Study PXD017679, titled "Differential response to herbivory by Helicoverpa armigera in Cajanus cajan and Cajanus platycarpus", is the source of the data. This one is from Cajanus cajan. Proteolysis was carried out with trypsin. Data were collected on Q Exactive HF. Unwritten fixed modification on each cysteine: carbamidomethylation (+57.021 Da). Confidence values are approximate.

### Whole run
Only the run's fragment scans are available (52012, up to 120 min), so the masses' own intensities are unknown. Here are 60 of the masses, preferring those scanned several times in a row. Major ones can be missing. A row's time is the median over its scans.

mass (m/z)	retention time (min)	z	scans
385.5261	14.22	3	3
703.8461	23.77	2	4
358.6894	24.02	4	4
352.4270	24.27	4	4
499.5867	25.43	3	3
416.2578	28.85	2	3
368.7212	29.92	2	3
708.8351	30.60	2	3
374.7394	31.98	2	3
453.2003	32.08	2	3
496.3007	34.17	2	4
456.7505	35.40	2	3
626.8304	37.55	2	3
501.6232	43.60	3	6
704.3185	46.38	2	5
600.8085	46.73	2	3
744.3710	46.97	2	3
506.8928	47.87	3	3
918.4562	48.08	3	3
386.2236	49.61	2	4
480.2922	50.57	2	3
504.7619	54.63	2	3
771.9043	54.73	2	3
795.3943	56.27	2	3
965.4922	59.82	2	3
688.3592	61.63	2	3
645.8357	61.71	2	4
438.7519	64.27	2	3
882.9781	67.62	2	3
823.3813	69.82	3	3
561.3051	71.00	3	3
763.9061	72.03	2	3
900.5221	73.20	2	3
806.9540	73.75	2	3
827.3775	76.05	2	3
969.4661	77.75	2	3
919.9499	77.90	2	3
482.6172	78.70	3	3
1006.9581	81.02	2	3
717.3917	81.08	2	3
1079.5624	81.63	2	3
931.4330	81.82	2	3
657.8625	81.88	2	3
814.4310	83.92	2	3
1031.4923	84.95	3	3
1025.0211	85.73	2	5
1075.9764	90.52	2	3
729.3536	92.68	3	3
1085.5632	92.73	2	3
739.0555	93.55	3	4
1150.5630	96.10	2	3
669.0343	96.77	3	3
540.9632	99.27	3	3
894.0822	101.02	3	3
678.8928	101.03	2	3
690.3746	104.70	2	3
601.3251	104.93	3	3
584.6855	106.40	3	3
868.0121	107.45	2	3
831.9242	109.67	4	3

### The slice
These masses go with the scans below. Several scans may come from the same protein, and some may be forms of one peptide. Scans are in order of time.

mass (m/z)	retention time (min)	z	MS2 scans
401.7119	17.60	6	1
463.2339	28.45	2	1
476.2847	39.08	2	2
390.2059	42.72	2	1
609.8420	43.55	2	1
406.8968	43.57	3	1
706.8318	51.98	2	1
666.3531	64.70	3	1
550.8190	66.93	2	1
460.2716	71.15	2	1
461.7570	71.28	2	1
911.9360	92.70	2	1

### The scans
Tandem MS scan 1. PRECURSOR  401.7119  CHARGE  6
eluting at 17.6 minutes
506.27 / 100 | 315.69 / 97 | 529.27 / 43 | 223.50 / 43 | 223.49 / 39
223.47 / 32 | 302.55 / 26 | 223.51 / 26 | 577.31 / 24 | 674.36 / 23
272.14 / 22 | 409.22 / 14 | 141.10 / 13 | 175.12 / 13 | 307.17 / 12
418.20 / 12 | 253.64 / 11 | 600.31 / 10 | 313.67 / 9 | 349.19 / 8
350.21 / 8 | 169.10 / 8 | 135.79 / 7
Interpreted peaks: nothing assigned
Putative IDs: none found

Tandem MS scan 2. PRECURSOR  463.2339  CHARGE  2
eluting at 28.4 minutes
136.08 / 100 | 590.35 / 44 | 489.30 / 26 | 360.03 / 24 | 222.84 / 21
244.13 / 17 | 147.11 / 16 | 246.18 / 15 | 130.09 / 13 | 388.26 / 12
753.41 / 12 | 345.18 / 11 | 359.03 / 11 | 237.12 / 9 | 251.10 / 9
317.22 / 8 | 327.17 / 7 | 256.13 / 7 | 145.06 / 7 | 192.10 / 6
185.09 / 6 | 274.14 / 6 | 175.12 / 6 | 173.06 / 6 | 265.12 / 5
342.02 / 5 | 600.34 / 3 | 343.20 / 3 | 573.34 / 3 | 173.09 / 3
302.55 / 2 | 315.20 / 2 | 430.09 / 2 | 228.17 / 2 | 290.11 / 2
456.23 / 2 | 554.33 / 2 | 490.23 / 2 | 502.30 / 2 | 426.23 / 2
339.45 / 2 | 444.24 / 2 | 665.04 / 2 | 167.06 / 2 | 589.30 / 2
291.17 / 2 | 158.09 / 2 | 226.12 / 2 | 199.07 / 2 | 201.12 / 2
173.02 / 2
Interpreted peaks:
147.11: y1
246.18: y2
317.22: y3
388.26: y4
489.30: y5
590.35: y6
753.41: y7
173.06: b2
130.09: y1-NH3
228.17: y2-H2O
145.06: a2
173.09: int(TA)
226.12: int(TAA-H2O)
237.12: int(YT-CO)
244.13: int(TAA)
256.13: int(TTA-H2O)
265.12: int(YT)
274.14: int(TTA)
343.20: int(TAAV)
345.18: int(TTAA)
136.08: imm(Y)
Putative IDs:
1) GDYTTAAVK: 0.99
From: Uridine 5'-monophosphate synthase (KK1_034380, A0A151RNP9)

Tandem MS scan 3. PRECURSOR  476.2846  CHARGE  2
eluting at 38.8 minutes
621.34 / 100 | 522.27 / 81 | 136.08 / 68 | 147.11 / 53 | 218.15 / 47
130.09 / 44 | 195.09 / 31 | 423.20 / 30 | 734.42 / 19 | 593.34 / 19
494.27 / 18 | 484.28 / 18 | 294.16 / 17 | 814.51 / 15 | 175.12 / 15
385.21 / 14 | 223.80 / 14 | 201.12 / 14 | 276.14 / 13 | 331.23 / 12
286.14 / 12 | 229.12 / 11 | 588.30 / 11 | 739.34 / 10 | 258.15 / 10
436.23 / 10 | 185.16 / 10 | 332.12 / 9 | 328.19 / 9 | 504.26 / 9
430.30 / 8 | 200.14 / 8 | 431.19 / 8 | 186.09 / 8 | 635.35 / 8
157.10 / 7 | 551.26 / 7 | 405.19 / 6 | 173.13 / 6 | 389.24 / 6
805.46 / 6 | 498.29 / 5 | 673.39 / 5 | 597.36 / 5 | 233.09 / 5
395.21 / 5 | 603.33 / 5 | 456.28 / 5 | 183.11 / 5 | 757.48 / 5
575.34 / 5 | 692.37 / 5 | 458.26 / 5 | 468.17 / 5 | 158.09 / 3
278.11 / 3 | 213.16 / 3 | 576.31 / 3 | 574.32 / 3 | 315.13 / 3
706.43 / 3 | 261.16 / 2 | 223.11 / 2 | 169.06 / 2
Interpreted peaks:
147.11: y1
218.15: y2
331.23: y3
430.30: y4
757.48: y7
814.51: y8
195.09: b2
294.16: b3
423.20: b4
522.27: b5
621.34: b6
734.42: b7
805.46: b8
130.09: y1-NH3
200.14: y2-H2O
201.12: y2-NH3
276.14: b3-H2O
405.19: b4-H2O
603.33: b6-H2O
494.27: a5
593.34: a6
706.43: a7
157.10: int(GV)
185.16: int(VI-CO)
213.16: int(VI)
229.12: int(VE)
286.14: int(GVE)
328.19: int(VEV)
385.21: int(GVEV)
Putative IDs:
1) HGVEVVIAK: 0.99
From: UPF0673 membrane protein C1F5.03c (KK1_006686, A0A151U468)

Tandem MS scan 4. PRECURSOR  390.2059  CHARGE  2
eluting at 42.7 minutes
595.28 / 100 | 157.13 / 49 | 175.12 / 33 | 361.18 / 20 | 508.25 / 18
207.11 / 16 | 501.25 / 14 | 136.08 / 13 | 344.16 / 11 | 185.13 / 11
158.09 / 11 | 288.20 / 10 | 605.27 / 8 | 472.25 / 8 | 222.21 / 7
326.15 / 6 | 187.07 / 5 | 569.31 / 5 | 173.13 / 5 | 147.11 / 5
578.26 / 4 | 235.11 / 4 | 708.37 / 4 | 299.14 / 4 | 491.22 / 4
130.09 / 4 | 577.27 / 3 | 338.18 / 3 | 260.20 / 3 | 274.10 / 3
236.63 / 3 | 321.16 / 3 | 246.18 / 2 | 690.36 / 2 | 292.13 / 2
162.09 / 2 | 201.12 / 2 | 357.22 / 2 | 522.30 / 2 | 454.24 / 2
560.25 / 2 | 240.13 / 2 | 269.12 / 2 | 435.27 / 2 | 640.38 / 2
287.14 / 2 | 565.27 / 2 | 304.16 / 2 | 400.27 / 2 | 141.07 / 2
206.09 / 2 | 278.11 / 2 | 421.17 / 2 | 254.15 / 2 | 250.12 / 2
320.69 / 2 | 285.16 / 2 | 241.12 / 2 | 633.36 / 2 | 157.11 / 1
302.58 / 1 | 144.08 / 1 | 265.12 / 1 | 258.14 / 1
Interpreted peaks:
175.12: y1
304.16: y2
361.18: y3
508.25: y4
595.28: y5
708.37: y6
185.13: b2
157.11: y1-H2O
158.09: y1-NH3
287.14: y2-NH3
344.16: y3-NH3
491.22: y4-NH3
577.27: y5-H2O
578.26: y5-NH3
690.36: y6-H2O
254.15: b3-H2O
157.13: a2
173.13: int(LS-CO)
187.07: int(GE)
201.12: int(LS)
207.11: int(SF-CO)
235.11: int(SF)
292.13: int(SFG)
421.17: int(SFGE)
Putative IDs:
1) ALSFGER: 0.99
From: Uridine 5'-monophosphate synthase (KK1_034380, A0A151RNP9)

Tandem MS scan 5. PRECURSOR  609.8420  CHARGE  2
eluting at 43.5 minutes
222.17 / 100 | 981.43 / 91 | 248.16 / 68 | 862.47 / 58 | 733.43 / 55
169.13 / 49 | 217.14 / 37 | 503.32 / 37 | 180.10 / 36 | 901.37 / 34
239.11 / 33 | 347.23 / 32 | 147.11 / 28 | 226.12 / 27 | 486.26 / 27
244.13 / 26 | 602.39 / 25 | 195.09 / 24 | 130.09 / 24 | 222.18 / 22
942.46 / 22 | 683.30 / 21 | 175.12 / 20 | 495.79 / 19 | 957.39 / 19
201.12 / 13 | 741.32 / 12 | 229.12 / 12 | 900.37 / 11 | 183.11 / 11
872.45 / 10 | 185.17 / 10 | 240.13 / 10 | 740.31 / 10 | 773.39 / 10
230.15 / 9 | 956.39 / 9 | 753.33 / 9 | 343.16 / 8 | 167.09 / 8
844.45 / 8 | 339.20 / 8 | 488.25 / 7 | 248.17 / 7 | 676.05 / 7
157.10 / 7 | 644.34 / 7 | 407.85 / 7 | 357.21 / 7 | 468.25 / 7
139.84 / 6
Interpreted peaks:
147.11: y1
248.16: y2
347.23: y3
503.32: y5
602.39: y6
733.43: y7
862.47: y8
495.79: y9++
229.12: b2
357.21: b3
486.26: b4
773.39: b7
872.45: b8
130.09: y1-NH3
230.15: y2-H2O
844.45: y8-H2O
339.20: b3-H2O
468.25: b4-H2O
201.12: a2
488.25: int(KEMV)
Putative IDs:
1) LDKEMVGVVTK: 0.99
From: Uridine 5'-monophosphate synthase (KK1_034380, A0A151RNP9)

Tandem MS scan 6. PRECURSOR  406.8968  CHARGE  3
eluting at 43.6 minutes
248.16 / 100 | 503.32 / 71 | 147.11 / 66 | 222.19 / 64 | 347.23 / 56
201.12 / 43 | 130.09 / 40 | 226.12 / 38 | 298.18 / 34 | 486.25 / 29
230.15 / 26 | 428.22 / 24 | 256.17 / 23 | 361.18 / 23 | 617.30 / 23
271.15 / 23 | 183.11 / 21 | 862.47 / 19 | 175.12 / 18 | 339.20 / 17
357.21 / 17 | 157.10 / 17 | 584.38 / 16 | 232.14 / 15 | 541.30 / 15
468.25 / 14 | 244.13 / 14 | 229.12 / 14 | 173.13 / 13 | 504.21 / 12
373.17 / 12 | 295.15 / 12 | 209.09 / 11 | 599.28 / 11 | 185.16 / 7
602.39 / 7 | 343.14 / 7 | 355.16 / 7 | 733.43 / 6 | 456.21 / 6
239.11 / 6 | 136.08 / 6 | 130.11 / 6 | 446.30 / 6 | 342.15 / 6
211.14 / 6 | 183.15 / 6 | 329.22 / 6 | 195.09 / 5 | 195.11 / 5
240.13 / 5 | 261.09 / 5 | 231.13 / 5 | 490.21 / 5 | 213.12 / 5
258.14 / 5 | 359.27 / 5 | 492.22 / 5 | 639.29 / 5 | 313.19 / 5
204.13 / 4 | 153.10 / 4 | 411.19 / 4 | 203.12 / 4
The same neutral mass as scan 5, at another charge and at about the same time. Recurring here: that scan's b4, y1, y2, y3, y5, y6, y7 and y8.
Interpreted peaks:
147.11: y1
248.16: y2
347.23: y3
446.30: y4
503.32: y5
602.39: y6
733.43: y7
862.47: y8
229.12: b2
357.21: b3
486.25: b4
617.30: b5
130.09: y1-NH3
230.15: y2-H2O
231.13: y2-NH3
584.38: y6-H2O
339.20: b3-H2O
468.25: b4-H2O
599.28: b5-H2O
428.22: b8-NH3++
201.12: a2
329.22: a3
157.10: int(VG)
240.13: int(KE-H2O)
244.13: int(DK)
256.17: int(VGV)
258.14: int(KE)
261.09: int(EM)
355.16: int(DKE-H2O)
373.17: int(DKE)
504.21: int(DKEM)
Putative IDs:
1) LDKEMVGVVTK: 0.99
From: Uridine 5'-monophosphate synthase (KK1_034380, A0A151RNP9)

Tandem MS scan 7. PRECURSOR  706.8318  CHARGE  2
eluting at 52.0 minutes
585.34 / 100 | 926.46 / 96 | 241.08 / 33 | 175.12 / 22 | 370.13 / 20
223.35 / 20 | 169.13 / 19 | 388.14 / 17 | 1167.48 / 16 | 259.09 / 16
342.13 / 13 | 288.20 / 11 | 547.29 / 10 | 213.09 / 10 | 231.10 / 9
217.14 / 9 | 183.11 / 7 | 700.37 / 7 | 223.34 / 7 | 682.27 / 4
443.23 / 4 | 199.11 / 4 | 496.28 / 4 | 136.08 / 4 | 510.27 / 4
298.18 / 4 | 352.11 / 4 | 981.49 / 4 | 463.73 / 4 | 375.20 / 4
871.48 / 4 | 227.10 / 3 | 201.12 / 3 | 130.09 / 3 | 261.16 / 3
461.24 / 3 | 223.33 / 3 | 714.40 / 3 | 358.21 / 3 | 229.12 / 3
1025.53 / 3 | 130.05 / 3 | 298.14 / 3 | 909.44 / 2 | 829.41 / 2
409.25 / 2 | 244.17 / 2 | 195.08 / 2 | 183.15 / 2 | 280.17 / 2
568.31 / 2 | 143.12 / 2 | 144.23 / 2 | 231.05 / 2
Interpreted peaks:
175.12: y1
288.20: y2
585.34: y5
700.37: y6
829.41: y7
926.46: y8
463.73: y8++
1025.53: y9
259.09: b2
388.14: b3
568.31: y5-NH3
241.08: b2-H2O
370.13: b3-H2O
231.10: a2
199.11: int(PE-CO)
201.12: int(EV-CO)
213.09: int(DP)
227.10: int(PE)
229.12: int(EV)
298.14: int(PAE)
342.13: int(PED)
Putative IDs:
1) EEEVPEDPAEIR: 0.99
From: UPF0673 membrane protein C1F5.03c (KK1_006686, A0A151U468)

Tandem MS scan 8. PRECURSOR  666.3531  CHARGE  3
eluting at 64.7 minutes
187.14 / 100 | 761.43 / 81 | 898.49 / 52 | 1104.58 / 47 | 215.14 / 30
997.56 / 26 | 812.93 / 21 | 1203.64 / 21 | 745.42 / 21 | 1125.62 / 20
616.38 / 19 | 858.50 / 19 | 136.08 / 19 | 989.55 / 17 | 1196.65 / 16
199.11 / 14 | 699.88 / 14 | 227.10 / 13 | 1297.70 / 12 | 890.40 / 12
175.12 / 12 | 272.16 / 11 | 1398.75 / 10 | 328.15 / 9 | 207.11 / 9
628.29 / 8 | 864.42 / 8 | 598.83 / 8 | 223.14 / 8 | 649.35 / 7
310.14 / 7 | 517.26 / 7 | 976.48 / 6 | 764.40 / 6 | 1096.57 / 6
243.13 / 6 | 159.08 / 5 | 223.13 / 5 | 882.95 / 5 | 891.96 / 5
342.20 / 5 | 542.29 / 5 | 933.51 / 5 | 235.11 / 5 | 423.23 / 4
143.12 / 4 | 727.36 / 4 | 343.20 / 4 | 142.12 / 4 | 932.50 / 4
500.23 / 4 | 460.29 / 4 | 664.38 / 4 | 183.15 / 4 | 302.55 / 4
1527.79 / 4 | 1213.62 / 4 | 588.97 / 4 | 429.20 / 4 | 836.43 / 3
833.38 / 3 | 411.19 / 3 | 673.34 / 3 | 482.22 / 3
Interpreted peaks:
175.12: y1
423.23: y3
664.38: y5
761.43: y6
898.49: y7
997.56: y8
1125.62: y9
1196.65: y10
598.83: y10++
1297.70: y11
649.35: y11++
1398.75: y12
699.88: y12++
1527.79: y13
764.40: y13++
812.93: y14++
891.96: y16++
215.14: b2
272.16: b3
882.95: y16-H2O++
187.14: a2
159.08: int(GT)
199.11: int(TP)
227.10: int(PE)
310.14: int(TPE-H2O)
328.15: int(TPE)
429.20: int(TPET)
500.23: int(PETTA)
628.29: int(PETTAQ)
Putative IDs:
1) TIGTPETTAQVHPQLFTR: 0.99
From: UPF0673 membrane protein C1F5.03c (KK1_006686, A0A151U468)

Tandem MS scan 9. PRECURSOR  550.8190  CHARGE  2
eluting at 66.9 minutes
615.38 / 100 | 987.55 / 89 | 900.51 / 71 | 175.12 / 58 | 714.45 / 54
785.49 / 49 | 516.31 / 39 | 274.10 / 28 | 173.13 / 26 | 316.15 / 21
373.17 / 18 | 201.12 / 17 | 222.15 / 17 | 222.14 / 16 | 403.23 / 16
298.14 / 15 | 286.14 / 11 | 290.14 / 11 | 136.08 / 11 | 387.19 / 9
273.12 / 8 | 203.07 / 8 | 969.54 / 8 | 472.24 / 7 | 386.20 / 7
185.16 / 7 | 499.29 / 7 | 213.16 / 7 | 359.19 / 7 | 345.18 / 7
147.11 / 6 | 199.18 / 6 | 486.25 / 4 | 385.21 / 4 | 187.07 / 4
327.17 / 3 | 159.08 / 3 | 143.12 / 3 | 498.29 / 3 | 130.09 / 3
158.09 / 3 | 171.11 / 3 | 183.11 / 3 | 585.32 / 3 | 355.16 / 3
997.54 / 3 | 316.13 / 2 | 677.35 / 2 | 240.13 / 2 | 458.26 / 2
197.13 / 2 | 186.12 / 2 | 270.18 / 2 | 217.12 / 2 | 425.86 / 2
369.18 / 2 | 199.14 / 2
Interpreted peaks:
175.12: y1
290.14: y2
403.23: y3
516.31: y4
615.38: y5
714.45: y6
785.49: y7
900.51: y8
987.55: y9
201.12: b2
316.15: b3
387.19: b4
486.25: b5
585.32: b6
158.09: y1-NH3
273.12: y2-NH3
386.20: y3-NH3
499.29: y4-NH3
969.54: y9-H2O
183.11: b2-H2O
298.14: b3-H2O
369.18: b4-H2O
173.13: a2
359.19: a4
458.26: a5
143.12: int(AV-CO)
159.08: int(DA-CO)
171.11: int(AV)
185.16: int(VL-CO)
187.07: int(DA)
199.14: int(VV)
203.07: int(SD)
213.16: int(VL)
270.18: int(AVV)
274.10: int(SDA)
286.14: int(DAV)
373.17: int(SDAV)
385.21: int(DAVV)
Putative IDs:
1) ISDAVVLIDR: 0.99
From: Uridine 5'-monophosphate synthase (KK1_034380, A0A151RNP9)

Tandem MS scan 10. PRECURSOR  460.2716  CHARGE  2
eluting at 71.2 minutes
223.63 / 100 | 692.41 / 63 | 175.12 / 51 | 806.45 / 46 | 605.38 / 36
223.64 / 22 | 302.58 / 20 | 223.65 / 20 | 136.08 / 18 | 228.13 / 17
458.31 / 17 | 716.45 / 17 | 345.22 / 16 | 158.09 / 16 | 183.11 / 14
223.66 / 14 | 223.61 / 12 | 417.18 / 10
Interpreted peaks:
175.12: y1
345.22: y3
458.31: y4
605.38: y5
692.41: y6
806.45: y7
228.13: b2
158.09: y1-NH3
Putative IDs:
1) LNSFLGIR: 0.99
From: Isoflavone 2'-hydroxylase (KK1_025738, A0A151SCC6)

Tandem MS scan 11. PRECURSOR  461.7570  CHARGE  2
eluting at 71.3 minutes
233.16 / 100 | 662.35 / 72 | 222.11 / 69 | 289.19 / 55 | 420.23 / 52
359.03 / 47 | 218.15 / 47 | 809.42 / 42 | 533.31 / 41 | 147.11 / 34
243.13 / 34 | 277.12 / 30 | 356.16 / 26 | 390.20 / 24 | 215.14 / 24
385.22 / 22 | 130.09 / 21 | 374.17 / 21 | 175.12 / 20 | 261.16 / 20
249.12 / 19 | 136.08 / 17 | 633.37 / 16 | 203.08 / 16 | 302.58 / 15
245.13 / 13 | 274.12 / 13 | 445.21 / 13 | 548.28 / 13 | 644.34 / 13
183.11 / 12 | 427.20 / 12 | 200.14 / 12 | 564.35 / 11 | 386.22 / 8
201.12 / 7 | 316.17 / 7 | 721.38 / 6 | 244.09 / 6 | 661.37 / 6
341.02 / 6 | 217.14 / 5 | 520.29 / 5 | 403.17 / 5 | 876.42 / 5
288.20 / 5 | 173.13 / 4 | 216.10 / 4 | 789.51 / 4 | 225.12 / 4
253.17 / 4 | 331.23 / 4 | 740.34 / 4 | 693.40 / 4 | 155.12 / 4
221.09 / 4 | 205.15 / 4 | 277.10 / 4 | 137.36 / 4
Interpreted peaks:
147.11: y1
218.15: y2
289.19: y3
420.23: y4
533.31: y5
662.35: y6
809.42: y7
261.16: b2
390.20: b3
130.09: y1-NH3
200.14: y2-H2O
201.12: y2-NH3
644.34: y6-H2O
233.16: a2
203.08: int(MA)
215.14: int(EI-CO)
217.14: int(IM-CO)
225.12: int(EI-H2O)
243.13: int(EI)
245.13: int(IM)
249.12: int(FE-CO)
274.12: int(MAA)
277.12: int(FE)
316.17: int(IMA)
356.16: int(EIM-H2O)
374.17: int(EIM)
445.21: int(EIMA)
Putative IDs:
1) LFEIMAAK: 0.99
From: Uridine 5'-monophosphate synthase (KK1_034380, A0A151RNP9)

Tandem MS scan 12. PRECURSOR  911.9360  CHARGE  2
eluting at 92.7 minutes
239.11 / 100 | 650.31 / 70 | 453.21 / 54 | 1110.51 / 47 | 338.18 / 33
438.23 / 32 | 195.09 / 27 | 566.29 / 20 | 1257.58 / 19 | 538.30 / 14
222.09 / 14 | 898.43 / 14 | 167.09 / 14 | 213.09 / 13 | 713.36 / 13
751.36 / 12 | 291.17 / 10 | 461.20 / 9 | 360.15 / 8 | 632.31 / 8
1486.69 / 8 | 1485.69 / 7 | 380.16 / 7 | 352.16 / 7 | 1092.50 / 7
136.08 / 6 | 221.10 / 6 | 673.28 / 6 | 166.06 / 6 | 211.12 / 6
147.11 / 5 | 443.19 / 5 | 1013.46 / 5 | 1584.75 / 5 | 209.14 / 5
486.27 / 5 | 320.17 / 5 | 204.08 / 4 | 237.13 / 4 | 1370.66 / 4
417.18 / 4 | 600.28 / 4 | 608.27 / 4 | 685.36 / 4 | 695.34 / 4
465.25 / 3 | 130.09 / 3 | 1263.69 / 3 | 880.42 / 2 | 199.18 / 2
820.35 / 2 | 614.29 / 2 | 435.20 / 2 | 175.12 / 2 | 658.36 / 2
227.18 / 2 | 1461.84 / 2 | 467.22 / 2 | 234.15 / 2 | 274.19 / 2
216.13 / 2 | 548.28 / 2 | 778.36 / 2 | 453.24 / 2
Interpreted peaks:
147.11: y1
234.15: y2
291.17: y3
438.23: y4
650.31: y6
751.36: y7
898.43: y8
1013.46: y9
1110.51: y10
1257.58: y11
1370.66: y12
1485.69: y13
1584.75: y14
239.11: b2
338.18: b3
453.21: b4
566.29: b5
713.36: b6
130.09: y1-NH3
216.13: y2-H2O
632.31: y6-H2O
880.42: y8-H2O
1092.50: y10-H2O
221.10: b2-H2O
320.17: b3-H2O
435.20: b4-H2O
548.28: b5-H2O
695.34: b6-H2O
211.12: a2
538.30: a5
685.36: a6
209.14: int(HV-CO)
213.09: int(PD)
237.13: int(HV)
352.16: int(HVD)
360.15: int(FPD)
417.18: int(PDFG)
461.20: int(PDFT)
465.25: int(HVDI)
673.28: int(PDFTPD)
1486.69: y13 isotope
Putative IDs:
1) THVDIFPDFTPDFGSK: 0.99
From: a variant or close relative of Uridine 5'-monophosphate synthase (KK1_034380, A0A151RNP9)

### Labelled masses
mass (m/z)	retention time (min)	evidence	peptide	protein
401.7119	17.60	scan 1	no label	-
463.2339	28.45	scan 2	GDYTTAAVK	Uridine 5'-monophosphate synthase (A0A151RNP9)
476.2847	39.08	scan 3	HGVEVVIAK	UPF0673 membrane protein C1F5.03c (A0A151U468)
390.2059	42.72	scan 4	ALSFGER	Uridine 5'-monophosphate synthase (A0A151RNP9)
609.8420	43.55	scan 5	LDKEMVGVVTK	Uridine 5'-monophosphate synthase (A0A151RNP9)
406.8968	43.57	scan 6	LDKEMVGVVTK	Uridine 5'-monophosphate synthase (A0A151RNP9)
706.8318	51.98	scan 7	EEEVPEDPAEIR	UPF0673 membrane protein C1F5.03c (A0A151U468)
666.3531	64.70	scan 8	TIGTPETTAQVHPQLFTR	UPF0673 membrane protein C1F5.03c (A0A151U468)
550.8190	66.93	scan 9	ISDAVVLIDR	Uridine 5'-monophosphate synthase (A0A151RNP9)
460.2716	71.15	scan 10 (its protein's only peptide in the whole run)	LNSFLGIR	Isoflavone 2'-hydroxylase (A0A151SCC6) (rests on one peptide)
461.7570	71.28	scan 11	LFEIMAAK	Uridine 5'-monophosphate synthase (A0A151RNP9)
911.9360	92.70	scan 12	THVDIFPDFTPDFGSK	a variant or close relative of Uridine 5'-monophosphate synthase (A0A151RNP9)

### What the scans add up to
- Scans 2, 4, 5, 6, 9, 11 and 12: 6 peptides of Uridine 5'-monophosphate synthase (KK1_034380, A0A151RNP9) or of its close relatives.
- Scans 3, 7 and 8: 3 peptides of UPF0673 membrane protein C1F5.03c (KK1_006686, A0A151U468). These scans cover residues 121-138, 148-156 and 259-270 of its 373 residues.